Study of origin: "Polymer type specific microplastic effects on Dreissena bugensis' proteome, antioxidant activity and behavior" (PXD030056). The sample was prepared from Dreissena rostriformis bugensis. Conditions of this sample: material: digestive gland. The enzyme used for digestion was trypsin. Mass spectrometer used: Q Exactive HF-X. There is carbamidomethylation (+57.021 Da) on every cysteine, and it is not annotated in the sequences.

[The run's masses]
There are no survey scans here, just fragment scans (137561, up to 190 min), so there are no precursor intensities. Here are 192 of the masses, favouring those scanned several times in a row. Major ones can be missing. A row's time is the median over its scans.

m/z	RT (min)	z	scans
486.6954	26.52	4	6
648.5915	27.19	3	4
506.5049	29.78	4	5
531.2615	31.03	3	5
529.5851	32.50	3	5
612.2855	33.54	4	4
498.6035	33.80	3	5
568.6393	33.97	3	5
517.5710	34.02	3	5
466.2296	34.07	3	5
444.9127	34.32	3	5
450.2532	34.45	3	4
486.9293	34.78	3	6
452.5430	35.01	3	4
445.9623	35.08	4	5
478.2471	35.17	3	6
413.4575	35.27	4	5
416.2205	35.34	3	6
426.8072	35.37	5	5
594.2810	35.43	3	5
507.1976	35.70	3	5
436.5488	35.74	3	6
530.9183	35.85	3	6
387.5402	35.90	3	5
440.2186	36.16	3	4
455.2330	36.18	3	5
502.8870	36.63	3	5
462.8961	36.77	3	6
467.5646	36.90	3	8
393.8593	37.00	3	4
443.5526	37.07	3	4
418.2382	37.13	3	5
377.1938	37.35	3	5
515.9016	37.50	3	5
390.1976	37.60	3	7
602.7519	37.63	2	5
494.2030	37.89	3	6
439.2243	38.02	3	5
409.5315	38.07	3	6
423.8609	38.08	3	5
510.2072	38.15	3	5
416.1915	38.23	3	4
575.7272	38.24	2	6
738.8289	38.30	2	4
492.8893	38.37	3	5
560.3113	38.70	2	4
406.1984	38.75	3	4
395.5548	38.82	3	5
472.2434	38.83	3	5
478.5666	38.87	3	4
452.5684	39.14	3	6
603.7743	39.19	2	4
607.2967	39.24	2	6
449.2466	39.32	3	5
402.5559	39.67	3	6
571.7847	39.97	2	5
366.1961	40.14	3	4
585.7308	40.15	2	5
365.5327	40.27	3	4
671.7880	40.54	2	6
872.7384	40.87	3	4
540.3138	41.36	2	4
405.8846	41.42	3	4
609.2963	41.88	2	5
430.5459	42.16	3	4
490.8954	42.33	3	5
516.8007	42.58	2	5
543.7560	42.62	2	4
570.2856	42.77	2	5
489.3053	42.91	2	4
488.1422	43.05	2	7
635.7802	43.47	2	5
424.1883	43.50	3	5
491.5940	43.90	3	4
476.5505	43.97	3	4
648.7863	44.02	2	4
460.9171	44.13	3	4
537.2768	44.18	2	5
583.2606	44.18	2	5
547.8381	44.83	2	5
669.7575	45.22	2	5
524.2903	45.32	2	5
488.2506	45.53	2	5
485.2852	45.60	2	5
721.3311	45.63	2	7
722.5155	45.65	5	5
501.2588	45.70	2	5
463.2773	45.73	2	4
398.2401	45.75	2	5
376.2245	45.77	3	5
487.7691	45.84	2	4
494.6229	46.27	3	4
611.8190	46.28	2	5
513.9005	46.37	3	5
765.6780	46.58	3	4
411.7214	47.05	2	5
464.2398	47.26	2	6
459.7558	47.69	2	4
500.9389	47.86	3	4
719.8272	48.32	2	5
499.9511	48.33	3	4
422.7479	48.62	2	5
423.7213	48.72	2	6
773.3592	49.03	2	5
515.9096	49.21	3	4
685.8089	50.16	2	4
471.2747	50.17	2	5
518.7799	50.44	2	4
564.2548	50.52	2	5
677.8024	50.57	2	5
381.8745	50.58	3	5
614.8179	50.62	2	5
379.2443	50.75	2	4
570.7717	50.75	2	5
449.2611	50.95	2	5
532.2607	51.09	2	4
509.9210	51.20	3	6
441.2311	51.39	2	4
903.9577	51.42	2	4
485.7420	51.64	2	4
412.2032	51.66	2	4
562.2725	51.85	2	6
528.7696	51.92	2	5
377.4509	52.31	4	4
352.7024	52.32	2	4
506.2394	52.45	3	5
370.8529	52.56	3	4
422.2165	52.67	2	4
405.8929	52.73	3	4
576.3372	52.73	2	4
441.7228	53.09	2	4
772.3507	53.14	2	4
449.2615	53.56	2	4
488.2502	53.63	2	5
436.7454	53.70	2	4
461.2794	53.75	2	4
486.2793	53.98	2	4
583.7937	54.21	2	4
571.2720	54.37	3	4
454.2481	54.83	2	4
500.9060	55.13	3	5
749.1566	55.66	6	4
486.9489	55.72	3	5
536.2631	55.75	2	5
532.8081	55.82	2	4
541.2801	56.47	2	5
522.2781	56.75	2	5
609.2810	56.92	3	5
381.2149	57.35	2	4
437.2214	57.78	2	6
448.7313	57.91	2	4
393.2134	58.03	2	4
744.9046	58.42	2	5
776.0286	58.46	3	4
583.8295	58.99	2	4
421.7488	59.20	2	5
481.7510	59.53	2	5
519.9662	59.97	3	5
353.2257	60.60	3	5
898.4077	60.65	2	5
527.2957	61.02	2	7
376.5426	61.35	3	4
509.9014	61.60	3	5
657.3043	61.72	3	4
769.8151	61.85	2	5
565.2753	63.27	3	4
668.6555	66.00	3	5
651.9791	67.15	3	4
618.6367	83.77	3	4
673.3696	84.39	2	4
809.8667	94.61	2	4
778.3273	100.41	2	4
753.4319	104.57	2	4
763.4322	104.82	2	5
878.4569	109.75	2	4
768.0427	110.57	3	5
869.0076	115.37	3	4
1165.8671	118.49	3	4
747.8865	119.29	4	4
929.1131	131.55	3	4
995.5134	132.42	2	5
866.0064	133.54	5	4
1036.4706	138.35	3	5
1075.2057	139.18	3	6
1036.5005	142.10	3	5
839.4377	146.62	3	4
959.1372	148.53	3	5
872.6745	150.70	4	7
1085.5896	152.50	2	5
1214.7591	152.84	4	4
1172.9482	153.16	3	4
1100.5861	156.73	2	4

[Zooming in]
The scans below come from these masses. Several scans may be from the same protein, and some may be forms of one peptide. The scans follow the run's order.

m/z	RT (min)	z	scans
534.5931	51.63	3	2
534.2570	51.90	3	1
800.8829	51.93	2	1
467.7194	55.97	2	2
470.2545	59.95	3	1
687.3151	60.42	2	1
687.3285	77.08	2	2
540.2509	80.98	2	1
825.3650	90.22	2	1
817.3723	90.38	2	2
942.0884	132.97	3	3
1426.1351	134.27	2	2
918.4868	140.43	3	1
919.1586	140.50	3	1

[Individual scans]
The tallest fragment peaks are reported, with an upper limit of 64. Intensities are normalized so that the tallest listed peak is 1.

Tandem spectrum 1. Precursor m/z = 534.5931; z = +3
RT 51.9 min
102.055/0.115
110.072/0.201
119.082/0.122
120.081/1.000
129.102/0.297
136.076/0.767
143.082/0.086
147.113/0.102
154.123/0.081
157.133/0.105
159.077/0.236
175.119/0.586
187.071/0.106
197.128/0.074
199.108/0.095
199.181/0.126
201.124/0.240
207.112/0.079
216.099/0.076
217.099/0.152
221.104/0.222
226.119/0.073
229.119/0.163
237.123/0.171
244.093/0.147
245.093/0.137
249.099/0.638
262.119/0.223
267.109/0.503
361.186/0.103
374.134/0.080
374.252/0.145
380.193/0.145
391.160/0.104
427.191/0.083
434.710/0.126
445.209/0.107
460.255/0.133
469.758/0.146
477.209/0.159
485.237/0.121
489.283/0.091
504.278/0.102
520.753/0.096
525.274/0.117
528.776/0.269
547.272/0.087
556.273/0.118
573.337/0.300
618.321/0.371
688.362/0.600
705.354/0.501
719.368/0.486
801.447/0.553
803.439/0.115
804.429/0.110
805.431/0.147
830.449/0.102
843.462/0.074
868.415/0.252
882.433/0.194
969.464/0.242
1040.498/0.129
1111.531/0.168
Possible sequences:
* FNEVAATYSEDKAR selected as M+1 - secure, 99%
From: Peptidyl-prolyl cis-trans isomerase (DPMN_133066, A0A9D4FX67, Dreissena polymorpha)
Fragment assignments:
102.055/0.115 (Imm-E)
110.072/0.201 (n/a)
119.082/0.122 (n/a)
120.081/1.000 (Imm-F)
129.102/0.297 (n/a)
136.076/0.767 (Imm-Y)
143.082/0.086 (n/a)
147.113/0.102 (n/a)
154.123/0.081 (n/a)
157.133/0.105 (n/a)
159.077/0.236 (n/a)
175.119/0.586 (y1)
187.071/0.106 (n/a)
197.128/0.074 (n/a)
199.108/0.095 (n/a)
199.181/0.126 (n/a)
201.124/0.240 (n/a)
207.112/0.079 (n/a)
216.099/0.076 (n/a)
217.099/0.152 (n/a)
221.104/0.222 (n/a)
226.119/0.073 (n/a)
229.119/0.163 (n/a)
237.123/0.171 (n/a)
244.093/0.147 (n/a)
245.093/0.137 (b2-NH3)
249.099/0.638 (n/a)
262.119/0.223 (b2)
267.109/0.503 (n/a)
361.186/0.103 (n/a)
374.134/0.080 (b3-NH3)
374.252/0.145 (y3)
380.193/0.145 (n/a)
391.160/0.104 (b3)
427.191/0.083 (n/a)
434.710/0.126 (y7^2)
445.209/0.107 (n/a)
460.255/0.133 (n/a)
469.758/0.146 (n/a)
477.209/0.159 (n/a)
485.237/0.121 (y8^2)
489.283/0.091 (y4)
504.278/0.102 (n/a)
520.753/0.096 (y9^2)
525.274/0.117 (n/a)
528.776/0.269 (n/a)
547.272/0.087 (y10-H2O^2)
556.273/0.118 (y10^2)
573.337/0.300 (n/a)
618.321/0.371 (y5)
688.362/0.600 (n/a)
705.354/0.501 (y6)
719.368/0.486 (n/a)
801.447/0.553 (n/a)
803.439/0.115 (n/a)
804.429/0.110 (n/a)
805.431/0.147 (n/a)
830.449/0.102 (n/a)
843.462/0.074 (n/a)
868.415/0.252 (y7)
882.433/0.194 (n/a)
969.464/0.242 (y8)
1040.498/0.129 (y9)
1111.531/0.168 (y10)

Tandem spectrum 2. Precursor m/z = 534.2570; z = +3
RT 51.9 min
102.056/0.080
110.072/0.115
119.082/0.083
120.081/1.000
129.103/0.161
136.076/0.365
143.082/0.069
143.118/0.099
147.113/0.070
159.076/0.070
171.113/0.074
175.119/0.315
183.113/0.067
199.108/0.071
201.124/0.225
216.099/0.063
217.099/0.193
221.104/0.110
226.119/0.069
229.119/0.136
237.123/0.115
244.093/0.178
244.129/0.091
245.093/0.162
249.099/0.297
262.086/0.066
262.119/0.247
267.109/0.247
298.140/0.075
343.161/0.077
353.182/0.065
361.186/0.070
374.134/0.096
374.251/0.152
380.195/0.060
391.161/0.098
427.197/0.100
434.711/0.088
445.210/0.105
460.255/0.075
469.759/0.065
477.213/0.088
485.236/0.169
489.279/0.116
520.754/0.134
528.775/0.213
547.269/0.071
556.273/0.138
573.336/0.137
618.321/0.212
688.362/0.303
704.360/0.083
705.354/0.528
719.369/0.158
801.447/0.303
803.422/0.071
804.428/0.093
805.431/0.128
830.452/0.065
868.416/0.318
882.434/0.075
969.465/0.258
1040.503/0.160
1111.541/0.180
Possible sequences:
* FNEVAATYSEDKAR - secure, 99%
From: Peptidyl-prolyl cis-trans isomerase (DPMN_133066, A0A9D4FX67, Dreissena polymorpha)
Fragment assignments:
102.056/0.080 (Imm-E)
110.072/0.115 (n/a)
119.082/0.083 (n/a)
120.081/1.000 (Imm-F)
129.103/0.161 (n/a)
136.076/0.365 (Imm-Y)
143.082/0.069 (AA internal)
143.118/0.099 (VA-CO internal)
147.113/0.070 (n/a)
159.076/0.070 (n/a)
171.113/0.074 (VA internal)
175.119/0.315 (y1)
183.113/0.067 (n/a)
199.108/0.071 (n/a)
201.124/0.225 (EV-CO internal)
216.099/0.063 (NE-CO internal)
217.099/0.193 (n/a)
221.104/0.110 (n/a)
226.119/0.069 (n/a)
229.119/0.136 (EV internal)
237.123/0.115 (n/a)
244.093/0.178 (NE internal)
244.129/0.091 (DK internal)
245.093/0.162 (b2-NH3)
249.099/0.297 (n/a)
262.086/0.066 (n/a)
262.119/0.247 (b2)
267.109/0.247 (n/a)
298.140/0.075 (n/a)
343.161/0.077 (NEV internal)
353.182/0.065 (y6^2)
361.186/0.070 (n/a)
374.134/0.096 (b3-NH3)
374.251/0.152 (y3)
380.195/0.060 (n/a)
391.161/0.098 (b3)
427.197/0.100 (n/a)
434.711/0.088 (y7^2)
445.210/0.105 (n/a)
460.255/0.075 (n/a)
469.759/0.065 (n/a)
477.213/0.088 (n/a)
485.236/0.169 (y8^2)
489.279/0.116 (y4)
520.754/0.134 (y9^2)
528.775/0.213 (n/a)
547.269/0.071 (y10-H2O^2)
556.273/0.138 (y10^2)
573.336/0.137 (n/a)
618.321/0.212 (y5)
688.362/0.303 (n/a)
704.360/0.083 (n/a)
705.354/0.528 (y6)
719.369/0.158 (n/a)
801.447/0.303 (n/a)
803.422/0.071 (n/a)
804.428/0.093 (n/a)
805.431/0.128 (n/a)
830.452/0.065 (n/a)
868.416/0.318 (y7)
882.434/0.075 (n/a)
969.465/0.258 (y8)
1040.503/0.160 (y9)
1111.541/0.180 (y10)
Another precursor seems to contribute: EHIDLVADR (2+, m/z 534.28): b2 267.109, y3 361.186, b3 380.195, y4 460.255, y5 573.336, y6 688.362, y7 801.447

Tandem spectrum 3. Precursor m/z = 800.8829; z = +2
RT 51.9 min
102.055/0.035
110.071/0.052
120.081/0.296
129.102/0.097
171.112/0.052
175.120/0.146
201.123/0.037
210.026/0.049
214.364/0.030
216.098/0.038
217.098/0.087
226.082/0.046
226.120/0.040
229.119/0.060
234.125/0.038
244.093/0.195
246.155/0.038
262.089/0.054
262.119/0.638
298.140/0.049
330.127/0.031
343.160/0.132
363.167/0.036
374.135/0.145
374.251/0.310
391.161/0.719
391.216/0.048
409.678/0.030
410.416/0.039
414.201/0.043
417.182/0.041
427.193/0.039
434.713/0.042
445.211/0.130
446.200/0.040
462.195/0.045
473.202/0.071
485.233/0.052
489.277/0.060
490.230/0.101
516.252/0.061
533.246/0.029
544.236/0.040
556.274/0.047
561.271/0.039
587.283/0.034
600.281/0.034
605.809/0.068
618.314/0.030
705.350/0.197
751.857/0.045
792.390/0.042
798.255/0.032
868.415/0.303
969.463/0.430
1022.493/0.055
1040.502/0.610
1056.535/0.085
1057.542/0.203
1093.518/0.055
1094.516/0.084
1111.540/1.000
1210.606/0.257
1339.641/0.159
The same neutral mass as scan 2, at another charge and at about the same time. Recurring here: that scan's y6, y7, y7^2, y8, y8^2, y9, y10 and y10^2.
Possible sequences:
* FNEVAATYSEDKAR - secure, 99%
From: Peptidyl-prolyl cis-trans isomerase (DPMN_133066, A0A9D4FX67, Dreissena polymorpha)
Fragment assignments:
102.055/0.035 (Imm-E)
110.071/0.052 (n/a)
120.081/0.296 (Imm-F)
129.102/0.097 (n/a)
171.112/0.052 (VA internal)
175.120/0.146 (y1)
201.123/0.037 (EV-CO internal)
210.026/0.049 (n/a)
214.364/0.030 (n/a)
216.098/0.038 (NE-CO internal)
217.098/0.087 (n/a)
226.082/0.046 (NE-H2O internal)
226.120/0.040 (n/a)
229.119/0.060 (EV internal)
234.125/0.038 (a2)
244.093/0.195 (NE internal)
246.155/0.038 (y2)
262.089/0.054 (n/a)
262.119/0.638 (b2)
298.140/0.049 (n/a)
330.127/0.031 (n/a)
343.160/0.132 (NEV internal)
363.167/0.036 (a3)
374.135/0.145 (b3-NH3)
374.251/0.310 (y3)
391.161/0.719 (b3)
391.216/0.048 (n/a)
409.678/0.030 (n/a)
410.416/0.039 (n/a)
414.201/0.043 (NEVA internal)
417.182/0.041 (n/a)
427.193/0.039 (n/a)
434.713/0.042 (y7^2)
445.211/0.130 (n/a)
446.200/0.040 (n/a)
462.195/0.045 (n/a)
473.202/0.071 (b4-NH3)
485.233/0.052 (y8^2)
489.277/0.060 (y4)
490.230/0.101 (b4)
516.252/0.061 (n/a)
533.246/0.029 (n/a)
544.236/0.040 (b5-NH3)
556.274/0.047 (y10^2)
561.271/0.039 (b5)
587.283/0.034 (n/a)
600.281/0.034 (n/a)
605.809/0.068 (y11^2)
618.314/0.030 (y5)
705.350/0.197 (y6)
751.857/0.045 (n/a)
792.390/0.042 (n/a)
798.255/0.032 (n/a)
868.415/0.303 (y7)
969.463/0.430 (y8)
1022.493/0.055 (y9-H2O)
1040.502/0.610 (y9)
1056.535/0.085 (n/a)
1057.542/0.203 (n/a)
1093.518/0.055 (y10-H2O)
1094.516/0.084 (y10-NH3)
1111.540/1.000 (y10)
1210.606/0.257 (y11)
1339.641/0.159 (y12)

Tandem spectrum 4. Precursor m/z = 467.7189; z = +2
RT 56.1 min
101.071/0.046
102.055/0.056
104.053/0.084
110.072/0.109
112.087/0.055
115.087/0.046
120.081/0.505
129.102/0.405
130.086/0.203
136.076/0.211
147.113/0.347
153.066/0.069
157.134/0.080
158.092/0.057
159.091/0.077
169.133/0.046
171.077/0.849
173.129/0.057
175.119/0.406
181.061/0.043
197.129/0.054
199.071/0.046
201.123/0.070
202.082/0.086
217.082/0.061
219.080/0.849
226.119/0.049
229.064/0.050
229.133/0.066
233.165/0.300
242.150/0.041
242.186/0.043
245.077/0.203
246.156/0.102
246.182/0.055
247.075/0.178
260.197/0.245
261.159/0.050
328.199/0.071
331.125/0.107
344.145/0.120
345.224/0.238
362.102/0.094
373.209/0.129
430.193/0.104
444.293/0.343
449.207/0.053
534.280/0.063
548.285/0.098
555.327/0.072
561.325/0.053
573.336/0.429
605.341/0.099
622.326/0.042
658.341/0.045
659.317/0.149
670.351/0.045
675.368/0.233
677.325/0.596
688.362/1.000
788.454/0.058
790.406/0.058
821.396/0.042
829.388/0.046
Possible sequences:
* DMDEVVAR - secure, 99%
From: Aldehyde dehydrogenase (DPMN_143499, A0A9D4GH85, Dreissena polymorpha)
Fragment assignments:
101.071/0.046 (n/a)
102.055/0.056 (Imm-E)
104.053/0.084 (Imm-M)
110.072/0.109 (n/a)
112.087/0.055 (Imm-R-NH3)
115.087/0.046 (n/a)
120.081/0.505 (n/a)
129.102/0.405 (n/a)
130.086/0.203 (n/a)
136.076/0.211 (n/a)
147.113/0.347 (n/a)
153.066/0.069 (n/a)
157.134/0.080 (n/a)
158.092/0.057 (y1-NH3)
159.091/0.077 (n/a)
169.133/0.046 (n/a)
171.077/0.849 (n/a)
173.129/0.057 (n/a)
175.119/0.406 (y1)
181.061/0.043 (n/a)
197.129/0.054 (n/a)
199.071/0.046 (n/a)
201.123/0.070 (n/a)
202.082/0.086 (n/a)
217.082/0.061 (n/a)
219.080/0.849 (a2)
226.119/0.049 (n/a)
229.064/0.050 (b2-H2O)
229.133/0.066 (y2-NH3)
233.165/0.300 (n/a)
242.150/0.041 (n/a)
242.186/0.043 (n/a)
245.077/0.203 (n/a)
246.156/0.102 (y2)
246.182/0.055 (n/a)
247.075/0.178 (b2)
260.197/0.245 (n/a)
261.159/0.050 (n/a)
328.199/0.071 (y3-NH3)
331.125/0.107 (n/a)
344.145/0.120 (DEV internal)
345.224/0.238 (y3)
362.102/0.094 (b3)
373.209/0.129 (n/a)
430.193/0.104 (n/a)
444.293/0.343 (y4)
449.207/0.053 (n/a)
534.280/0.063 (n/a)
548.285/0.098 (n/a)
555.327/0.072 (y5-H2O)
561.325/0.053 (n/a)
573.336/0.429 (y5)
605.341/0.099 (n/a)
622.326/0.042 (n/a)
658.341/0.045 (n/a)
659.317/0.149 (n/a)
670.351/0.045 (y6-H2O)
675.368/0.233 (n/a)
677.325/0.596 (n/a)
688.362/1.000 (y6)
788.454/0.058 (n/a)
790.406/0.058 (n/a)
821.396/0.042 (n/a)
829.388/0.046 (n/a)

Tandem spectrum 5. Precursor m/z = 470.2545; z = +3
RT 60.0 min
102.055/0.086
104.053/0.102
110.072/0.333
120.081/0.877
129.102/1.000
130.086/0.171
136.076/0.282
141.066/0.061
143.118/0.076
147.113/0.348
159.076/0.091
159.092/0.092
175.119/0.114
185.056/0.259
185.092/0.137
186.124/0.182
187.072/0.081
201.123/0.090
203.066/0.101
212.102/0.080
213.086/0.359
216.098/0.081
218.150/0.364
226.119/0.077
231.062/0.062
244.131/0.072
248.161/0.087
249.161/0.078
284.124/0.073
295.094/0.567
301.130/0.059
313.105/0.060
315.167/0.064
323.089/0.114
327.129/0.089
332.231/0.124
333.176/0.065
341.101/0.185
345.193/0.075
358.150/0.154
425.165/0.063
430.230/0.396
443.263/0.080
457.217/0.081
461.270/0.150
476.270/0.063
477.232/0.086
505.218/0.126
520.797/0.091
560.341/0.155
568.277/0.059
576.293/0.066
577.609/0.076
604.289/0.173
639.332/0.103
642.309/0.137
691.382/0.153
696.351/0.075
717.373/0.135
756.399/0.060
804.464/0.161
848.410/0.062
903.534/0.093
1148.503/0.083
Possible sequences:
* FGYHVIMVEGKK selected as M+1 - secure, 99%
From: Peptidyl-prolyl cis-trans isomerase (DPMN_133066, A0A9D4FX67, Dreissena polymorpha)
Fragment assignments:
102.055/0.086 (Imm-E)
104.053/0.102 (Imm-M)
110.072/0.333 (Imm-H)
120.081/0.877 (Imm-F)
129.102/1.000 (y1-H2O)
130.086/0.171 (y1-NH3)
136.076/0.282 (Imm-Y)
141.066/0.061 (n/a)
143.118/0.076 (n/a)
147.113/0.348 (y1)
159.076/0.091 (n/a)
159.092/0.092 (n/a)
175.119/0.114 (n/a)
185.056/0.259 (n/a)
185.092/0.137 (n/a)
186.124/0.182 (n/a)
187.072/0.081 (n/a)
201.123/0.090 (n/a)
203.066/0.101 (n/a)
212.102/0.080 (n/a)
213.086/0.359 (n/a)
216.098/0.081 (n/a)
218.150/0.364 (n/a)
226.119/0.077 (n/a)
231.062/0.062 (n/a)
244.131/0.072 (n/a)
248.161/0.087 (n/a)
249.161/0.078 (n/a)
284.124/0.073 (n/a)
295.094/0.567 (n/a)
301.130/0.059 (n/a)
313.105/0.060 (n/a)
315.167/0.064 (EGK internal)
323.089/0.114 (n/a)
327.129/0.089 (n/a)
332.231/0.124 (y3)
333.176/0.065 (n/a)
341.101/0.185 (n/a)
345.193/0.075 (n/a)
358.150/0.154 (GYH internal)
425.165/0.063 (n/a)
430.230/0.396 (n/a)
443.263/0.080 (y4-H2O)
457.217/0.081 (GYHV internal)
461.270/0.150 (y4)
476.270/0.063 (n/a)
477.232/0.086 (n/a)
505.218/0.126 (b4)
520.797/0.091 (y9^2)
560.341/0.155 (y5)
568.277/0.059 (n/a)
576.293/0.066 (a5)
577.609/0.076 (n/a)
604.289/0.173 (b5)
639.332/0.103 (n/a)
642.309/0.137 (n/a)
691.382/0.153 (y6)
696.351/0.075 (n/a)
717.373/0.135 (b6)
756.399/0.060 (n/a)
804.464/0.161 (y7)
848.410/0.062 (b7)
903.534/0.093 (y8)
1148.503/0.083 (n/a)

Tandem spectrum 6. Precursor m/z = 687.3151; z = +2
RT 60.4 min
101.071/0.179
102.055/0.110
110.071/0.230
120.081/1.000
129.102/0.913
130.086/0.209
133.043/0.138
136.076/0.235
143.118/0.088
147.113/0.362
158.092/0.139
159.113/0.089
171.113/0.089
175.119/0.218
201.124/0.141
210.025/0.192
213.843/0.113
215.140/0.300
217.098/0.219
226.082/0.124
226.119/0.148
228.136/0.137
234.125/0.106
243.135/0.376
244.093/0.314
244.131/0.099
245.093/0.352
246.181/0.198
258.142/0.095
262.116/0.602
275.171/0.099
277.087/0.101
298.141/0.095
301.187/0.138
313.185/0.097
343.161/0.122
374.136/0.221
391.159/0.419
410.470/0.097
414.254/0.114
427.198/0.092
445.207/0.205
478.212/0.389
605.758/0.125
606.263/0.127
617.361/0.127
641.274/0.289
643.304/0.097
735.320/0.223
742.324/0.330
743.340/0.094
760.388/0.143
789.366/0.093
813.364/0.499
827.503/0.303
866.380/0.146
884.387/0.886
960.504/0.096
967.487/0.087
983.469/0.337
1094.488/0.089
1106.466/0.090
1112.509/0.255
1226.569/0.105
Compared with scan 2, this peptide measures about 227.13 Da lighter. Recurring here: scan 2's b2 and b3. Shifted by that mass: that scan's y3 to 147.113 (y1 here), y6 to 478.212 (y4 here), y7 to 641.274 (y5 here), y8 to 742.324 (y6 here), y9 to 813.364 (y7 here).
Possible sequences:
* FNEVAATYSEDK - secure, 99%
From: Peptidyl-prolyl cis-trans isomerase (DPMN_133066, A0A9D4FX67, Dreissena polymorpha)
Fragment assignments:
101.071/0.179 (n/a)
102.055/0.110 (Imm-E)
110.071/0.230 (n/a)
120.081/1.000 (Imm-F)
129.102/0.913 (y1-H2O)
130.086/0.209 (y1-NH3)
133.043/0.138 (n/a)
136.076/0.235 (Imm-Y)
143.118/0.088 (VA-CO internal)
147.113/0.362 (y1)
158.092/0.139 (n/a)
159.113/0.089 (n/a)
171.113/0.089 (VA internal)
175.119/0.218 (n/a)
201.124/0.141 (n/a)
210.025/0.192 (n/a)
213.843/0.113 (n/a)
215.140/0.300 (n/a)
217.098/0.219 (n/a)
226.082/0.124 (NE-H2O internal)
226.119/0.148 (n/a)
228.136/0.137 (n/a)
234.125/0.106 (a2)
243.135/0.376 (n/a)
244.093/0.314 (NE internal)
244.131/0.099 (y2-H2O)
245.093/0.352 (b2-NH3)
246.181/0.198 (n/a)
258.142/0.095 (n/a)
262.116/0.602 (b2)
275.171/0.099 (n/a)
277.087/0.101 (n/a)
298.141/0.095 (n/a)
301.187/0.138 (n/a)
313.185/0.097 (n/a)
343.161/0.122 (NEV internal)
374.136/0.221 (b3-NH3)
391.159/0.419 (b3)
410.470/0.097 (n/a)
414.254/0.114 (n/a)
427.198/0.092 (n/a)
445.207/0.205 (n/a)
478.212/0.389 (y4)
605.758/0.125 (n/a)
606.263/0.127 (n/a)
617.361/0.127 (n/a)
641.274/0.289 (y5)
643.304/0.097 (n/a)
735.320/0.223 (n/a)
742.324/0.330 (y6)
743.340/0.094 (n/a)
760.388/0.143 (n/a)
789.366/0.093 (n/a)
813.364/0.499 (y7)
827.503/0.303 (n/a)
866.380/0.146 (y8-H2O)
884.387/0.886 (y8)
960.504/0.096 (n/a)
967.487/0.087 (n/a)
983.469/0.337 (y9)
1094.488/0.089 (b10-H2O)
1106.466/0.090 (n/a)
1112.509/0.255 (b10)
1226.569/0.105 (y11)

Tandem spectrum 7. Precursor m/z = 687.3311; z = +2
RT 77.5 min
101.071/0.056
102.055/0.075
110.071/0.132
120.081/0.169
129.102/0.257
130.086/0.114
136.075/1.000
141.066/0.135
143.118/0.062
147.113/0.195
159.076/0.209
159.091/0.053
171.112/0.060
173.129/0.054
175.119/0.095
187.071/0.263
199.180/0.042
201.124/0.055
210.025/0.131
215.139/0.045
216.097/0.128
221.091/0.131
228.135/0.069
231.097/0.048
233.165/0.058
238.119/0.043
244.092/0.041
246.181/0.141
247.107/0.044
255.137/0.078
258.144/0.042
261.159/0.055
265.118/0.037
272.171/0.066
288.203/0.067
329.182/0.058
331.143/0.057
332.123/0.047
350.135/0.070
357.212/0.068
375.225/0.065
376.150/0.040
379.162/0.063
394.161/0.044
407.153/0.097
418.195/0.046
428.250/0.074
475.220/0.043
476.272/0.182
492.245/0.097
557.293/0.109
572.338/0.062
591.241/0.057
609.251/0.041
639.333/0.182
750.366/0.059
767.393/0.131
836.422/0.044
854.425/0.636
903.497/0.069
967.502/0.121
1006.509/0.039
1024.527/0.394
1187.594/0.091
Possible sequences:
* GEYGLSQYTEVK - secure, 99%
From: Aldehyde dehydrogenase (DPMN_143499, A0A9D4GH85, Dreissena polymorpha)
Fragment assignments:
101.071/0.056 (Imm-Q)
102.055/0.075 (Imm-E)
110.071/0.132 (n/a)
120.081/0.169 (n/a)
129.102/0.257 (y1-H2O)
130.086/0.114 (y1-NH3)
136.075/1.000 (Imm-Y)
141.066/0.135 (n/a)
143.118/0.062 (GL-CO internal)
147.113/0.195 (y1)
159.076/0.209 (a2)
159.091/0.053 (n/a)
171.112/0.060 (GL internal)
173.129/0.054 (LS-CO internal)
175.119/0.095 (n/a)
187.071/0.263 (b2)
199.180/0.042 (n/a)
201.124/0.055 (LS internal)
210.025/0.131 (n/a)
215.139/0.045 (n/a)
216.097/0.128 (SQ internal)
221.091/0.131 (YG internal)
228.135/0.069 (n/a)
231.097/0.048 (TE internal)
233.165/0.058 (n/a)
238.119/0.043 (n/a)
244.092/0.041 (n/a)
246.181/0.141 (y2)
247.107/0.044 (YT-H2O internal)
255.137/0.078 (n/a)
258.144/0.042 (GLS internal)
261.159/0.055 (n/a)
265.118/0.037 (YT internal)
272.171/0.066 (n/a)
288.203/0.067 (n/a)
329.182/0.058 (LSQ internal)
331.143/0.057 (n/a)
332.123/0.047 (b3-H2O)
350.135/0.070 (b3)
357.212/0.068 (y3-H2O)
375.225/0.065 (y3)
376.150/0.040 (YTE-H2O internal)
379.162/0.063 (a4)
394.161/0.044 (YTE internal)
407.153/0.097 (b4)
418.195/0.046 (n/a)
428.250/0.074 (n/a)
475.220/0.043 (n/a)
476.272/0.182 (y4)
492.245/0.097 (LSQY internal)
557.293/0.109 (n/a)
572.338/0.062 (n/a)
591.241/0.057 (n/a)
609.251/0.041 (n/a)
639.333/0.182 (y5)
750.366/0.059 (y6-NH3)
767.393/0.131 (y6)
836.422/0.044 (y7-H2O)
854.425/0.636 (y7)
903.497/0.069 (n/a)
967.502/0.121 (y8)
1006.509/0.039 (y9-H2O)
1024.527/0.394 (y9)
1187.594/0.091 (y10)

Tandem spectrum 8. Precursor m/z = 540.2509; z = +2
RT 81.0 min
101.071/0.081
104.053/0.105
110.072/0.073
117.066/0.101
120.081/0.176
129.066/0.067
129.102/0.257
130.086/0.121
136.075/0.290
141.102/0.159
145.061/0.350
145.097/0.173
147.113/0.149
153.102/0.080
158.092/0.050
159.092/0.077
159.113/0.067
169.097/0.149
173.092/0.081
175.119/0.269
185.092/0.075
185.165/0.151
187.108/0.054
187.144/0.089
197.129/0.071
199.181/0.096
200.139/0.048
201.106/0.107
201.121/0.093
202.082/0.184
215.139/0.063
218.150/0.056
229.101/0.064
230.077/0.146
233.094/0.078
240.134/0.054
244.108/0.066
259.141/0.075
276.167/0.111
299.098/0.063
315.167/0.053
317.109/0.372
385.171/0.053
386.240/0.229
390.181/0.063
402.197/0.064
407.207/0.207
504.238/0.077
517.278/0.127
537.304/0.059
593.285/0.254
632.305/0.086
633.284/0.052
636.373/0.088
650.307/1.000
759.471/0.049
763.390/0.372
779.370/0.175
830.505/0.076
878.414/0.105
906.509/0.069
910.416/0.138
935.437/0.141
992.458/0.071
Possible sequences:
* SGGDLGWMTR - secure, 99%
From: Peptidyl-prolyl cis-trans isomerase (DPMN_133066, A0A9D4FX67, Dreissena polymorpha)
Fragment assignments:
101.071/0.081 (n/a)
104.053/0.105 (Imm-M)
110.072/0.073 (n/a)
117.066/0.101 (a2)
120.081/0.176 (n/a)
129.066/0.067 (n/a)
129.102/0.257 (n/a)
130.086/0.121 (n/a)
136.075/0.290 (n/a)
141.102/0.159 (n/a)
145.061/0.350 (b2)
145.097/0.173 (n/a)
147.113/0.149 (n/a)
153.102/0.080 (n/a)
158.092/0.050 (y1-NH3)
159.092/0.077 (Imm-W)
159.113/0.067 (n/a)
169.097/0.149 (n/a)
173.092/0.081 (n/a)
175.119/0.269 (y1)
185.092/0.075 (n/a)
185.165/0.151 (n/a)
187.108/0.054 (n/a)
187.144/0.089 (n/a)
197.129/0.071 (n/a)
199.181/0.096 (n/a)
200.139/0.048 (n/a)
201.106/0.107 (n/a)
201.121/0.093 (n/a)
202.082/0.184 (b3)
215.139/0.063 (n/a)
218.150/0.056 (n/a)
229.101/0.064 (n/a)
230.077/0.146 (GGD internal)
233.094/0.078 (MT internal)
240.134/0.054 (n/a)
244.108/0.066 (GW internal)
259.141/0.075 (y2-NH3)
276.167/0.111 (y2)
299.098/0.063 (b4-H2O)
315.167/0.053 (n/a)
317.109/0.372 (b4)
385.171/0.053 (n/a)
386.240/0.229 (n/a)
390.181/0.063 (y3-NH3)
402.197/0.064 (n/a)
407.207/0.207 (y3)
504.238/0.077 (n/a)
517.278/0.127 (n/a)
537.304/0.059 (n/a)
593.285/0.254 (y4)
632.305/0.086 (y5-H2O)
633.284/0.052 (y5-NH3)
636.373/0.088 (n/a)
650.307/1.000 (y5)
759.471/0.049 (n/a)
763.390/0.372 (y6)
779.370/0.175 (n/a)
830.505/0.076 (n/a)
878.414/0.105 (y7)
906.509/0.069 (n/a)
910.416/0.138 (n/a)
935.437/0.141 (y8)
992.458/0.071 (y9)

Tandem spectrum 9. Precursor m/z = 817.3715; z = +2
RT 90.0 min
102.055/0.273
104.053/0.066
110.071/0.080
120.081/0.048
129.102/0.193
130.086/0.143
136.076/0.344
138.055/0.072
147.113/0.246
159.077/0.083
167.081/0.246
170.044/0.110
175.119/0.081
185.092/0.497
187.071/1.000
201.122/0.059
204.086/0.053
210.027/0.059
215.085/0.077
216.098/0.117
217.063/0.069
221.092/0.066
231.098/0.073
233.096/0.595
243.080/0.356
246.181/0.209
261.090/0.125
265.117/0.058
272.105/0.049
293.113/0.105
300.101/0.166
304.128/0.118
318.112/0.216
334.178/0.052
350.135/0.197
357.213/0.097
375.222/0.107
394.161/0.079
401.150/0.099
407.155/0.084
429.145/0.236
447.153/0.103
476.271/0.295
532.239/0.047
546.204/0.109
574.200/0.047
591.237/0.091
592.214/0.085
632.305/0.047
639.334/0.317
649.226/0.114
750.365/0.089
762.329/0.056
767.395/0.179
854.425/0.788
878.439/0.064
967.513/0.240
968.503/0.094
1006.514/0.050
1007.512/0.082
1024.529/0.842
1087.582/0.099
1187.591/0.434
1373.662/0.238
Against scan 7, the neutral mass is about 260.08 Da heavier. Recurring here: scan 7's y3, y4, y5, y6, y7, y8, y9 and y10. Shifted by that mass: that scan's b2 to 447.153 (b4 here).
Possible sequences:
* EMGEYGLSQYTEVK - secure, 99%
From: Aldehyde dehydrogenase (DPMN_143499, A0A9D4GH85, Dreissena polymorpha)
Fragment assignments:
102.055/0.273 (a1)
104.053/0.066 (Imm-M)
110.071/0.080 (n/a)
120.081/0.048 (n/a)
129.102/0.193 (y1-H2O)
130.086/0.143 (y1-NH3)
136.076/0.344 (Imm-Y)
138.055/0.072 (n/a)
147.113/0.246 (y1)
159.077/0.083 (GE-CO internal)
167.081/0.246 (n/a)
170.044/0.110 (n/a)
175.119/0.081 (n/a)
185.092/0.497 (n/a)
187.071/1.000 (GE internal)
201.122/0.059 (LS internal)
204.086/0.053 (n/a)
210.027/0.059 (n/a)
215.085/0.077 (n/a)
216.098/0.117 (SQ internal)
217.063/0.069 (n/a)
221.092/0.066 (YG internal)
231.098/0.073 (TE internal)
233.096/0.595 (a2)
243.080/0.356 (b2-H2O)
246.181/0.209 (y2)
261.090/0.125 (b2)
265.117/0.058 (YT internal)
272.105/0.049 (n/a)
293.113/0.105 (EY internal)
300.101/0.166 (b3-H2O)
304.128/0.118 (n/a)
318.112/0.216 (b3)
334.178/0.052 (YGL internal)
350.135/0.197 (GEY internal)
357.213/0.097 (y3-H2O)
375.222/0.107 (y3)
394.161/0.079 (YTE internal)
401.150/0.099 (n/a)
407.155/0.084 (GEYG internal)
429.145/0.236 (b4-H2O)
447.153/0.103 (b4)
476.271/0.295 (y4)
532.239/0.047 (n/a)
546.204/0.109 (n/a)
574.200/0.047 (n/a)
591.237/0.091 (n/a)
592.214/0.085 (n/a)
632.305/0.047 (n/a)
639.334/0.317 (y5)
649.226/0.114 (b6-H2O)
750.365/0.089 (y6-NH3)
762.329/0.056 (n/a)
767.395/0.179 (y6)
854.425/0.788 (y7)
878.439/0.064 (n/a)
967.513/0.240 (y8)
968.503/0.094 (n/a)
1006.514/0.050 (y9-H2O)
1007.512/0.082 (y9-NH3)
1024.529/0.842 (y9)
1087.582/0.099 (n/a)
1187.591/0.434 (y10)
1373.662/0.238 (y12)

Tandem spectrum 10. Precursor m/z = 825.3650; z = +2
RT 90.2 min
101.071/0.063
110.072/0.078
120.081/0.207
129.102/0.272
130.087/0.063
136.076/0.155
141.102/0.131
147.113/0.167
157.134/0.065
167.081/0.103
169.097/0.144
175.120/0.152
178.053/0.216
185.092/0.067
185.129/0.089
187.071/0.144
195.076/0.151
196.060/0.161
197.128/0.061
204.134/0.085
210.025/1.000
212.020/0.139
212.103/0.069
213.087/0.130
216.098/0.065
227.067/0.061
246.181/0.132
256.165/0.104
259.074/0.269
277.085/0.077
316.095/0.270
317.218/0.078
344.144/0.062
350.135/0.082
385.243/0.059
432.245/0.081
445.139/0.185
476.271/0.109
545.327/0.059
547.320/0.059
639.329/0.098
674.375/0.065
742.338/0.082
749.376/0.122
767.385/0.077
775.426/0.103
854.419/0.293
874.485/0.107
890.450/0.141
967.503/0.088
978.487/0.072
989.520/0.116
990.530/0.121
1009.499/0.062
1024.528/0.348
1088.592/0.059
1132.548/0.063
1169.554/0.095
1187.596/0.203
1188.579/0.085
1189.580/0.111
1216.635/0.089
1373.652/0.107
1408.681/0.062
Relative to scan 9, the neutral mass is about 15.99 Da heavier. Recurring here: that scan's y4, y5, y6, y7, y8, y9, y10 and y12.
Possible sequences:
* EM(ox)GEYGLSQYTEVK - probable, 90%
From: Aldehyde dehydrogenase (DPMN_143499, A0A9D4GH85, Dreissena polymorpha)
Fragment assignments:
101.071/0.063 (Imm-Q)
110.072/0.078 (n/a)
120.081/0.207 (n/a)
129.102/0.272 (y1-H2O)
130.087/0.063 (y1-NH3)
136.076/0.155 (Imm-Y)
141.102/0.131 (n/a)
147.113/0.167 (y1)
157.134/0.065 (n/a)
167.081/0.103 (n/a)
169.097/0.144 (n/a)
175.120/0.152 (n/a)
178.053/0.216 (n/a)
185.092/0.067 (n/a)
185.129/0.089 (n/a)
187.071/0.144 (n/a)
195.076/0.151 (n/a)
196.060/0.161 (n/a)
197.128/0.061 (n/a)
204.134/0.085 (n/a)
210.025/1.000 (n/a)
212.020/0.139 (n/a)
212.103/0.069 (n/a)
213.087/0.130 (b2-CH4SO)
216.098/0.065 (n/a)
227.067/0.061 (n/a)
246.181/0.132 (y2)
256.165/0.104 (n/a)
259.074/0.269 (b2-H2O)
277.085/0.077 (b2)
316.095/0.270 (b3-H2O)
317.218/0.078 (n/a)
344.144/0.062 (n/a)
350.135/0.082 (GEY internal)
385.243/0.059 (n/a)
432.245/0.081 (n/a)
445.139/0.185 (b4-H2O)
476.271/0.109 (y4)
545.327/0.059 (n/a)
547.320/0.059 (n/a)
639.329/0.098 (y5)
674.375/0.065 (n/a)
742.338/0.082 (n/a)
749.376/0.122 (y6-H2O)
767.385/0.077 (y6)
775.426/0.103 (n/a)
854.419/0.293 (y7)
874.485/0.107 (n/a)
890.450/0.141 (n/a)
967.503/0.088 (y8)
978.487/0.072 (n/a)
989.520/0.116 (n/a)
990.530/0.121 (n/a)
1009.499/0.062 (n/a)
1024.528/0.348 (y9)
1088.592/0.059 (n/a)
1132.548/0.063 (n/a)
1169.554/0.095 (n/a)
1187.596/0.203 (y10)
1188.579/0.085 (n/a)
1189.580/0.111 (n/a)
1216.635/0.089 (n/a)
1373.652/0.107 (y12)
1408.681/0.062 (n/a)

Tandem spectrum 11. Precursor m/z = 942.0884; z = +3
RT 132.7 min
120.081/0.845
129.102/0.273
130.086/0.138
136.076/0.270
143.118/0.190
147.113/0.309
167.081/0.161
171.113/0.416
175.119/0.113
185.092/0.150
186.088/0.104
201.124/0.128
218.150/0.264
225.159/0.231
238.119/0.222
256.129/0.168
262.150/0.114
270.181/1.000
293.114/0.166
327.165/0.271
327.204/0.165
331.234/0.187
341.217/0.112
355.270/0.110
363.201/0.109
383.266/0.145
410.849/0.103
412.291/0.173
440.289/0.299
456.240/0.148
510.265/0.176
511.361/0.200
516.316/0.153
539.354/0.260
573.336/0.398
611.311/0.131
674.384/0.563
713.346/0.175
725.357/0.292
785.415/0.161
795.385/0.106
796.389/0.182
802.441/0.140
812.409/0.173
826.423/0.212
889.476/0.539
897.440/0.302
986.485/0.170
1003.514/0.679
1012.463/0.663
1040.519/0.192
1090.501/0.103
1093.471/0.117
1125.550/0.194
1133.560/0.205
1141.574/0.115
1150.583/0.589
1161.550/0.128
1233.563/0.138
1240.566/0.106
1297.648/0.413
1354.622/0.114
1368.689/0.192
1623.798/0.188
Possible sequences:
* ANDTNYGLAAACFTNDLN(deam)TANTFTSR - secure, 99%
From: Aldehyde dehydrogenase (DPMN_143499, A0A9D4GH85, Dreissena polymorpha)
Fragment assignments:
120.081/0.845 (Imm-F)
129.102/0.273 (n/a)
130.086/0.138 (n/a)
136.076/0.270 (Imm-Y)
143.118/0.190 (n/a)
147.113/0.309 (n/a)
167.081/0.161 (n/a)
171.113/0.416 (n/a)
175.119/0.113 (y1)
185.092/0.150 (n/a)
186.088/0.104 (b2)
201.124/0.128 (n/a)
218.150/0.264 (n/a)
225.159/0.231 (n/a)
238.119/0.222 (n/a)
256.129/0.168 (n/a)
262.150/0.114 (y2)
270.181/1.000 (n/a)
293.114/0.166 (n/a)
327.165/0.271 (n/a)
327.204/0.165 (LAAA internal)
331.234/0.187 (n/a)
341.217/0.112 (n/a)
355.270/0.110 (n/a)
363.201/0.109 (y3)
383.266/0.145 (n/a)
410.849/0.103 (n/a)
412.291/0.173 (n/a)
440.289/0.299 (n/a)
456.240/0.148 (n/a)
510.265/0.176 (y4)
511.361/0.200 (n/a)
516.316/0.153 (n/a)
539.354/0.260 (n/a)
573.336/0.398 (n/a)
611.311/0.131 (y5)
674.384/0.563 (n/a)
713.346/0.175 (n/a)
725.357/0.292 (y6)
785.415/0.161 (n/a)
795.385/0.106 (n/a)
796.389/0.182 (y7)
802.441/0.140 (n/a)
812.409/0.173 (n/a)
826.423/0.212 (n/a)
889.476/0.539 (n/a)
897.440/0.302 (y8)
986.485/0.170 (n/a)
1003.514/0.679 (n/a)
1012.463/0.663 (y9)
1040.519/0.192 (n/a)
1090.501/0.103 (n/a)
1093.471/0.117 (n/a)
1125.550/0.194 (y10)
1133.560/0.205 (n/a)
1141.574/0.115 (n/a)
1150.583/0.589 (n/a)
1161.550/0.128 (n/a)
1233.563/0.138 (n/a)
1240.566/0.106 (y11)
1297.648/0.413 (n/a)
1354.622/0.114 (y12)
1368.689/0.192 (n/a)
1623.798/0.188 (n/a)

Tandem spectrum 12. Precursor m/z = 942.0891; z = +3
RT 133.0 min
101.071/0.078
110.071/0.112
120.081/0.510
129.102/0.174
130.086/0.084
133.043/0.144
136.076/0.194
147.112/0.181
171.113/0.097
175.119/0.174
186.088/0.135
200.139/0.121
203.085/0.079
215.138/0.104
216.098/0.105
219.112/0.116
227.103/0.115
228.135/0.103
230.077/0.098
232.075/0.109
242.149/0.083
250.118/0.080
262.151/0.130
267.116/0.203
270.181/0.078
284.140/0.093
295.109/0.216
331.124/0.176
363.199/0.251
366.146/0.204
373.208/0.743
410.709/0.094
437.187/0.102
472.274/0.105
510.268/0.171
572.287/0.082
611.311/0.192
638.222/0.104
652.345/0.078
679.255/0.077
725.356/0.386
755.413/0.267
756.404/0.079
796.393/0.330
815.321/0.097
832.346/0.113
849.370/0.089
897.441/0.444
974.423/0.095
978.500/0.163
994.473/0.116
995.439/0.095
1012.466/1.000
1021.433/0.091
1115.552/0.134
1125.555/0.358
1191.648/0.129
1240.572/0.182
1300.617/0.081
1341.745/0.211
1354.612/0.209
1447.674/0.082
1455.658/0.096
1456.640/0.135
Same precursor as scan 11 and at about the same time. Recurring here: that scan's y5, y6, y7, y8, y9, y10, y11 and y12.
Possible sequences:
* ANDTNYGLAAACFTNDLN(deam)TANTFTSR - secure, 99%
From: Aldehyde dehydrogenase (DPMN_143499, A0A9D4GH85, Dreissena polymorpha)
Fragment assignments:
101.071/0.078 (n/a)
110.071/0.112 (n/a)
120.081/0.510 (Imm-F)
129.102/0.174 (n/a)
130.086/0.084 (n/a)
133.043/0.144 (Imm-C(cam))
136.076/0.194 (Imm-Y)
147.112/0.181 (n/a)
171.113/0.097 (GL internal)
175.119/0.174 (y1)
186.088/0.135 (b2)
200.139/0.121 (n/a)
203.085/0.079 (n/a)
215.138/0.104 (n/a)
216.098/0.105 (TN internal)
219.112/0.116 (n/a)
227.103/0.115 (n/a)
228.135/0.103 (n/a)
230.077/0.098 (ND internal)
232.075/0.109 (AC internal)
242.149/0.083 (GLA internal)
250.118/0.080 (n/a)
262.151/0.130 (y2)
267.116/0.203 (n/a)
270.181/0.078 (n/a)
284.140/0.093 (n/a)
295.109/0.216 (n/a)
331.124/0.176 (NDT internal)
363.199/0.251 (y3)
366.146/0.204 (n/a)
373.208/0.743 (n/a)
410.709/0.094 (n/a)
437.187/0.102 (n/a)
472.274/0.105 (n/a)
510.268/0.171 (y4)
572.287/0.082 (n/a)
611.311/0.192 (y5)
638.222/0.104 (n/a)
652.345/0.078 (n/a)
679.255/0.077 (b6)
725.356/0.386 (y6)
755.413/0.267 (n/a)
756.404/0.079 (n/a)
796.393/0.330 (y7)
815.321/0.097 (n/a)
832.346/0.113 (b8-NH3)
849.370/0.089 (b8)
897.441/0.444 (y8)
974.423/0.095 (b10-NH3)
978.500/0.163 (n/a)
994.473/0.116 (y9-H2O)
995.439/0.095 (y9-NH3)
1012.466/1.000 (y9)
1021.433/0.091 (n/a)
1115.552/0.134 (n/a)
1125.555/0.358 (y10)
1191.648/0.129 (n/a)
1240.572/0.182 (y11)
1300.617/0.081 (n/a)
1341.745/0.211 (n/a)
1354.612/0.209 (y12)
1447.674/0.082 (n/a)
1455.658/0.096 (y13)
1456.640/0.135 (n/a)

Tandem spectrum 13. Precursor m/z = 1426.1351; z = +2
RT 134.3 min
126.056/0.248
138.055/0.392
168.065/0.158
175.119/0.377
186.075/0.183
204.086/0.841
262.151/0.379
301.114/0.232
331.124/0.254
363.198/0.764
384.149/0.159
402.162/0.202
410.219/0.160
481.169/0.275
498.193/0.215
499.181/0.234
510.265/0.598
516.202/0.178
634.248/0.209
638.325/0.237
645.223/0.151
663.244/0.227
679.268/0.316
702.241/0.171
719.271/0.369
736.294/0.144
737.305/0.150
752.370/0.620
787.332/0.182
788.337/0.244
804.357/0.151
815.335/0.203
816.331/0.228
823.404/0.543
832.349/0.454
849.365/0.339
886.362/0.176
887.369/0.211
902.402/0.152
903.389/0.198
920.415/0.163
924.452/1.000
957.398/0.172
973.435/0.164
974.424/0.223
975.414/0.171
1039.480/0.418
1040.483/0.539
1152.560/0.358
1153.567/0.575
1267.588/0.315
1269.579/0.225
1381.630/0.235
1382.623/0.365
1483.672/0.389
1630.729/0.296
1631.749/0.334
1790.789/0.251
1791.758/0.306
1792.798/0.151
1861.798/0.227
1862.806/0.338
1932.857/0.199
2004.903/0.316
Possible sequences:
* ANDTNYGLAAACFTNDLNTANT(fo)FTSR - uncertain, 45%
* ANDTNYGLAAACFTNDLNT(fo)ANTFTSR - uncertain, 40%
The doubt is over which residue is modified.
From: Aldehyde dehydrogenase (DPMN_143499, A0A9D4GH85, Dreissena polymorpha)
Fragment assignments, taking the likeliest candidate:
126.056/0.248 (n/a)
138.055/0.392 (n/a)
168.065/0.158 (n/a)
175.119/0.377 (y1)
186.075/0.183 (n/a)
204.086/0.841 (n/a)
262.151/0.379 (y2)
301.114/0.232 (b3)
331.124/0.254 (NDT internal)
363.198/0.764 (y3)
384.149/0.159 (b4-H2O)
402.162/0.202 (b4)
410.219/0.160 (n/a)
481.169/0.275 (n/a)
498.193/0.215 (b5-H2O)
499.181/0.234 (b5-NH3)
510.265/0.598 (y4)
516.202/0.178 (b5)
634.248/0.209 (n/a)
638.325/0.237 (n/a)
645.223/0.151 (n/a)
663.244/0.227 (n/a)
679.268/0.316 (b6)
702.241/0.171 (n/a)
719.271/0.369 (n/a)
736.294/0.144 (b7)
737.305/0.150 (n/a)
752.370/0.620 (n/a)
787.332/0.182 (n/a)
788.337/0.244 (n/a)
804.357/0.151 (n/a)
815.335/0.203 (n/a)
816.331/0.228 (n/a)
823.404/0.543 (n/a)
832.349/0.454 (b8-NH3)
849.365/0.339 (b8)
886.362/0.176 (n/a)
887.369/0.211 (n/a)
902.402/0.152 (b9-H2O)
903.389/0.198 (b9-NH3)
920.415/0.163 (b9)
924.452/1.000 (n/a)
957.398/0.172 (n/a)
973.435/0.164 (b10-H2O)
974.424/0.223 (b10-NH3)
975.414/0.171 (n/a)
1039.480/0.418 (y9)
1040.483/0.539 (y9 M+1)
1152.560/0.358 (y10)
1153.567/0.575 (n/a)
1267.588/0.315 (y11)
1269.579/0.225 (n/a)
1381.630/0.235 (y12)
1382.623/0.365 (y12 M+1)
1483.672/0.389 (n/a)
1630.729/0.296 (n/a)
1631.749/0.334 (n/a)
1790.789/0.251 (n/a)
1791.758/0.306 (n/a)
1792.798/0.151 (n/a)
1861.798/0.227 (n/a)
1862.806/0.338 (n/a)
1932.857/0.199 (n/a)
2004.903/0.316 (n/a)

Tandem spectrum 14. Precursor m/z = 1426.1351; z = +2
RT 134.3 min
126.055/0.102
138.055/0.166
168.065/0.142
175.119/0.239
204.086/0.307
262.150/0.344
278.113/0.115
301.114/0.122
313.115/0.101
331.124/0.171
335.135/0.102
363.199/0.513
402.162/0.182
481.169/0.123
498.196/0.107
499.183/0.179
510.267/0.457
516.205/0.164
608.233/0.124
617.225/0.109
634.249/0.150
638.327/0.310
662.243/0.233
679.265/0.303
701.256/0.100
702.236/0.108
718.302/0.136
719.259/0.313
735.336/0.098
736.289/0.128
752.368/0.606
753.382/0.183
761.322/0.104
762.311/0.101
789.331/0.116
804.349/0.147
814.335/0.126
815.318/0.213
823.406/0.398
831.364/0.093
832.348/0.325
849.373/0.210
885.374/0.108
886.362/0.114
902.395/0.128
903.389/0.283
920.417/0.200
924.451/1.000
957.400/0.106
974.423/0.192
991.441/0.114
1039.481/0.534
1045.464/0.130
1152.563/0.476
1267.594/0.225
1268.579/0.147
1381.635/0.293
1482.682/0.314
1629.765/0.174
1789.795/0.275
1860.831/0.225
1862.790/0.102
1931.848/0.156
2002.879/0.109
Relative to scan 12, this peptide measures about 27.01 Da heavier. Shared peaks include that scan's b6, b8, y1, y2, y3 and y4. Shifted by that mass: scan 12's y9 to 1039.481, y10 to 1152.563, y11 to 1267.594, y12 to 1381.635, y13 to 1482.682.
Possible sequences:
* ANDTNYGLAAACFTNDLNTANT(fo)FTSR - uncertain, 55%
* ANDTNYGLAAACFTNDLNT(fo)ANTFTSR - outside chance, 30%
The doubt is over which residue is modified.
From: Aldehyde dehydrogenase (DPMN_143499, A0A9D4GH85, Dreissena polymorpha)
Fragment assignments, taking the likeliest candidate:
126.055/0.102 (n/a)
138.055/0.166 (n/a)
168.065/0.142 (n/a)
175.119/0.239 (y1)
204.086/0.307 (n/a)
262.150/0.344 (y2)
278.113/0.115 (NY internal)
301.114/0.122 (b3)
313.115/0.101 (NDT-H2O internal)
331.124/0.171 (NDT internal)
335.135/0.102 (NYG internal)
363.199/0.513 (y3)
402.162/0.182 (b4)
481.169/0.123 (n/a)
498.196/0.107 (b5-H2O)
499.183/0.179 (b5-NH3)
510.267/0.457 (y4)
516.205/0.164 (b5)
608.233/0.124 (n/a)
617.225/0.109 (n/a)
634.249/0.150 (n/a)
638.327/0.310 (n/a)
662.243/0.233 (b6-NH3)
679.265/0.303 (b6)
701.256/0.100 (n/a)
702.236/0.108 (n/a)
718.302/0.136 (n/a)
719.259/0.313 (b7-NH3)
735.336/0.098 (y6-H2O)
736.289/0.128 (b7)
752.368/0.606 (n/a)
753.382/0.183 (n/a)
761.322/0.104 (n/a)
762.311/0.101 (n/a)
789.331/0.116 (n/a)
804.349/0.147 (n/a)
814.335/0.126 (n/a)
815.318/0.213 (n/a)
823.406/0.398 (n/a)
831.364/0.093 (b8-H2O)
832.348/0.325 (b8-NH3)
849.373/0.210 (b8)
885.374/0.108 (n/a)
886.362/0.114 (n/a)
902.395/0.128 (b9-H2O)
903.389/0.283 (b9-NH3)
920.417/0.200 (b9)
924.451/1.000 (n/a)
957.400/0.106 (n/a)
974.423/0.192 (b10-NH3)
991.441/0.114 (b10)
1039.481/0.534 (y9)
1045.464/0.130 (b11-NH3)
1152.563/0.476 (y10)
1267.594/0.225 (y11)
1268.579/0.147 (n/a)
1381.635/0.293 (y12)
1482.682/0.314 (y13)
1629.765/0.174 (y14)
1789.795/0.275 (y15)
1860.831/0.225 (y16)
1862.790/0.102 (n/a)
1931.848/0.156 (y17)
2002.879/0.109 (y18)

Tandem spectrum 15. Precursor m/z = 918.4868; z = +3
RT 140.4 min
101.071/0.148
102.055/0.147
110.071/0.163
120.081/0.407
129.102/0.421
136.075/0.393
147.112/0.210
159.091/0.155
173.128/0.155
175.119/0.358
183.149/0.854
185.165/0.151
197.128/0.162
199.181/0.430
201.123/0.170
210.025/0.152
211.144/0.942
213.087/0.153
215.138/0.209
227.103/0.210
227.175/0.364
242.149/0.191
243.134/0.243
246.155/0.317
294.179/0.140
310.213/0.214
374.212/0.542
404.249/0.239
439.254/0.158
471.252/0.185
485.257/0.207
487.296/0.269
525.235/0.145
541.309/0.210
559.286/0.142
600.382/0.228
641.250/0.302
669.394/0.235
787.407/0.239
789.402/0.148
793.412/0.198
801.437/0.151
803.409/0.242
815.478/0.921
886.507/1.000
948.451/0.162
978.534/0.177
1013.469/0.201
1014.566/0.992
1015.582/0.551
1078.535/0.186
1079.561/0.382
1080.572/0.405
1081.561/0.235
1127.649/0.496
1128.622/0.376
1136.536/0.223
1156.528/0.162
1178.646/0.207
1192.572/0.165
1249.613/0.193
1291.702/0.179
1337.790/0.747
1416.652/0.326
Possible sequences:
* DNKLQESGAGSSLEPIIQASQLLQAR - probable, 90%
From: Dilute domain-containing protein (DPMN_039123, A0A9D4MFZ1, Dreissena polymorpha)
Fragment assignments:
101.071/0.148 (Imm-Q)
102.055/0.147 (Imm-E)
110.071/0.163 (n/a)
120.081/0.407 (n/a)
129.102/0.421 (n/a)
136.075/0.393 (n/a)
147.112/0.210 (n/a)
159.091/0.155 (n/a)
173.128/0.155 (n/a)
175.119/0.358 (y1)
183.149/0.854 (n/a)
185.165/0.151 (n/a)
197.128/0.162 (n/a)
199.181/0.430 (n/a)
201.123/0.170 (n/a)
210.025/0.152 (n/a)
211.144/0.942 (n/a)
213.087/0.153 (n/a)
215.138/0.209 (n/a)
227.103/0.210 (n/a)
227.175/0.364 (n/a)
242.149/0.191 (n/a)
243.134/0.243 (n/a)
246.155/0.317 (y2)
294.179/0.140 (n/a)
310.213/0.214 (n/a)
374.212/0.542 (y3)
404.249/0.239 (n/a)
439.254/0.158 (n/a)
471.252/0.185 (b4)
485.257/0.207 (n/a)
487.296/0.269 (y4)
525.235/0.145 (n/a)
541.309/0.210 (n/a)
559.286/0.142 (n/a)
600.382/0.228 (y5)
641.250/0.302 (n/a)
669.394/0.235 (y12^2)
787.407/0.239 (n/a)
789.402/0.148 (n/a)
793.412/0.198 (n/a)
801.437/0.151 (n/a)
803.409/0.242 (n/a)
815.478/0.921 (y7)
886.507/1.000 (y8)
948.451/0.162 (n/a)
978.534/0.177 (n/a)
1013.469/0.201 (n/a)
1014.566/0.992 (y9)
1015.582/0.551 (n/a)
1078.535/0.186 (n/a)
1079.561/0.382 (n/a)
1080.572/0.405 (n/a)
1081.561/0.235 (n/a)
1127.649/0.496 (y10)
1128.622/0.376 (n/a)
1136.536/0.223 (n/a)
1156.528/0.162 (b12-H2O)
1178.646/0.207 (n/a)
1192.572/0.165 (n/a)
1249.613/0.193 (n/a)
1291.702/0.179 (n/a)
1337.790/0.747 (y12)
1416.652/0.326 (b14)

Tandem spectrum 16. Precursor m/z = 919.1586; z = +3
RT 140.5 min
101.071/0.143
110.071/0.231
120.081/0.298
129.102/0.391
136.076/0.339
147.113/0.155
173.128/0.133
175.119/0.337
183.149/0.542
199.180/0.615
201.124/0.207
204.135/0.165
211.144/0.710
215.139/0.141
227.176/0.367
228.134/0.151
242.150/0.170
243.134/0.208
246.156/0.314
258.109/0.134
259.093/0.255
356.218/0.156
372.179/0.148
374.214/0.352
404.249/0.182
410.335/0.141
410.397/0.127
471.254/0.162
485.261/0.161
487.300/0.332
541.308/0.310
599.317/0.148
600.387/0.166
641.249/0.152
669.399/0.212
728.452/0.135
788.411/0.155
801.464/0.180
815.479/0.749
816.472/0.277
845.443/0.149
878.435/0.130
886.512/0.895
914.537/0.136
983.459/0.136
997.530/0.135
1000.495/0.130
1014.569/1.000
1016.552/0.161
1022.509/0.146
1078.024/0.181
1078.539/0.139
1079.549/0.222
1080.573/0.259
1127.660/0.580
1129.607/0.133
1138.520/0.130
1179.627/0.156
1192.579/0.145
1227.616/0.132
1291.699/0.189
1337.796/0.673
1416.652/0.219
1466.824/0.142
Possible sequences:
* DNKLQESGAGSSLEPIIQASQLLQAR selected as M+2 - secure, 99%
From: Dilute domain-containing protein (DPMN_039123, A0A9D4MFZ1, Dreissena polymorpha)
Fragment assignments:
101.071/0.143 (Imm-Q)
110.071/0.231 (n/a)
120.081/0.298 (n/a)
129.102/0.391 (n/a)
136.076/0.339 (n/a)
147.113/0.155 (n/a)
173.128/0.133 (SL-CO internal)
175.119/0.337 (y1)
183.149/0.542 (PI-CO internal)
199.180/0.615 (II-CO internal)
201.124/0.207 (SL internal)
204.135/0.165 (n/a)
211.144/0.710 (PI internal)
215.139/0.141 (LE-CO internal)
227.176/0.367 (II internal)
228.134/0.151 (n/a)
242.150/0.170 (LQ internal)
243.134/0.208 (LE internal)
246.156/0.314 (y2)
258.109/0.134 (QE internal)
259.093/0.255 (n/a)
356.218/0.156 (y6-NH3^2)
372.179/0.148 (n/a)
374.214/0.352 (y3)
404.249/0.182 (n/a)
410.335/0.141 (n/a)
410.397/0.127 (n/a)
471.254/0.162 (b4)
485.261/0.161 (n/a)
487.300/0.332 (y4)
541.308/0.310 (n/a)
599.317/0.148 (b5)
600.387/0.166 (y5)
641.249/0.152 (n/a)
669.399/0.212 (y12^2)
728.452/0.135 (y6)
788.411/0.155 (n/a)
801.464/0.180 (n/a)
815.479/0.749 (y7)
816.472/0.277 (n/a)
845.443/0.149 (n/a)
878.435/0.130 (n/a)
886.512/0.895 (y8)
914.537/0.136 (n/a)
983.459/0.136 (b10-NH3)
997.530/0.135 (y9-NH3)
1000.495/0.130 (n/a)
1014.569/1.000 (y9)
1016.552/0.161 (n/a)
1022.509/0.146 (n/a)
1078.024/0.181 (n/a)
1078.539/0.139 (n/a)
1079.549/0.222 (n/a)
1080.573/0.259 (n/a)
1127.660/0.580 (y10)
1129.607/0.133 (n/a)
1138.520/0.130 (n/a)
1179.627/0.156 (n/a)
1192.579/0.145 (n/a)
1227.616/0.132 (n/a)
1291.699/0.189 (n/a)
1337.796/0.673 (y12)
1416.652/0.219 (b14)
1466.824/0.142 (y13)

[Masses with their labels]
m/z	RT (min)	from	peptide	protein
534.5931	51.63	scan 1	FNEVAATYSEDKAR selected as M+1	Peptidyl-prolyl cis-trans isomerase (A0A9D4FX67)
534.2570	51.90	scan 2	FNEVAATYSEDKAR	Peptidyl-prolyl cis-trans isomerase (A0A9D4FX67)
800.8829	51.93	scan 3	FNEVAATYSEDKAR	Peptidyl-prolyl cis-trans isomerase (A0A9D4FX67)
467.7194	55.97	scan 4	DMDEVVAR	Aldehyde dehydrogenase (A0A9D4GH85)
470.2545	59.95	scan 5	FGYHVIMVEGKK selected as M+1	Peptidyl-prolyl cis-trans isomerase (A0A9D4FX67)
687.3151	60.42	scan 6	FNEVAATYSEDK	Peptidyl-prolyl cis-trans isomerase (A0A9D4FX67)
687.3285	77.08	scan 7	GEYGLSQYTEVK	Aldehyde dehydrogenase (A0A9D4GH85)
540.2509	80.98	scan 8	SGGDLGWMTR	Peptidyl-prolyl cis-trans isomerase (A0A9D4FX67)
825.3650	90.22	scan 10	EM(ox)GEYGLSQYTEVK	Aldehyde dehydrogenase (A0A9D4GH85)
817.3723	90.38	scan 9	EMGEYGLSQYTEVK	Aldehyde dehydrogenase (A0A9D4GH85)
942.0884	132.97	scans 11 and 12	ANDTNYGLAAACFTNDLN(deam)TANTFTSR	Aldehyde dehydrogenase (A0A9D4GH85)
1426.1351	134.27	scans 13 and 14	ANDTNYGLAAACFTNDLNTANT(fo)FTSR (site uncertain)	Aldehyde dehydrogenase (A0A9D4GH85)
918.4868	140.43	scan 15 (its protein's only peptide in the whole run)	DNKLQESGAGSSLEPIIQASQLLQAR	Dilute domain-containing protein (A0A9D4MFZ1) (rests on one peptide)
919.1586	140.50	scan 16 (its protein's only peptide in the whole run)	DNKLQESGAGSSLEPIIQASQLLQAR selected as M+2	Dilute domain-containing protein (A0A9D4MFZ1) (rests on one peptide)

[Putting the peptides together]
- Scans 1, 2, 3, 5, 6 and 8: 4 peptides of Peptidyl-prolyl cis-trans isomerase (DPMN_133066, A0A9D4FX67, Dreissena polymorpha). These scans cover residues 61-84 and 117-128 of its 128 residues.
- Scans 4, 7, 9, 10, 11, 12, 13 and 14: 4 peptides of Aldehyde dehydrogenase (DPMN_143499, A0A9D4GH85, Dreissena polymorpha). These scans cover residues 408-441 and 472-485 of its 495 residues.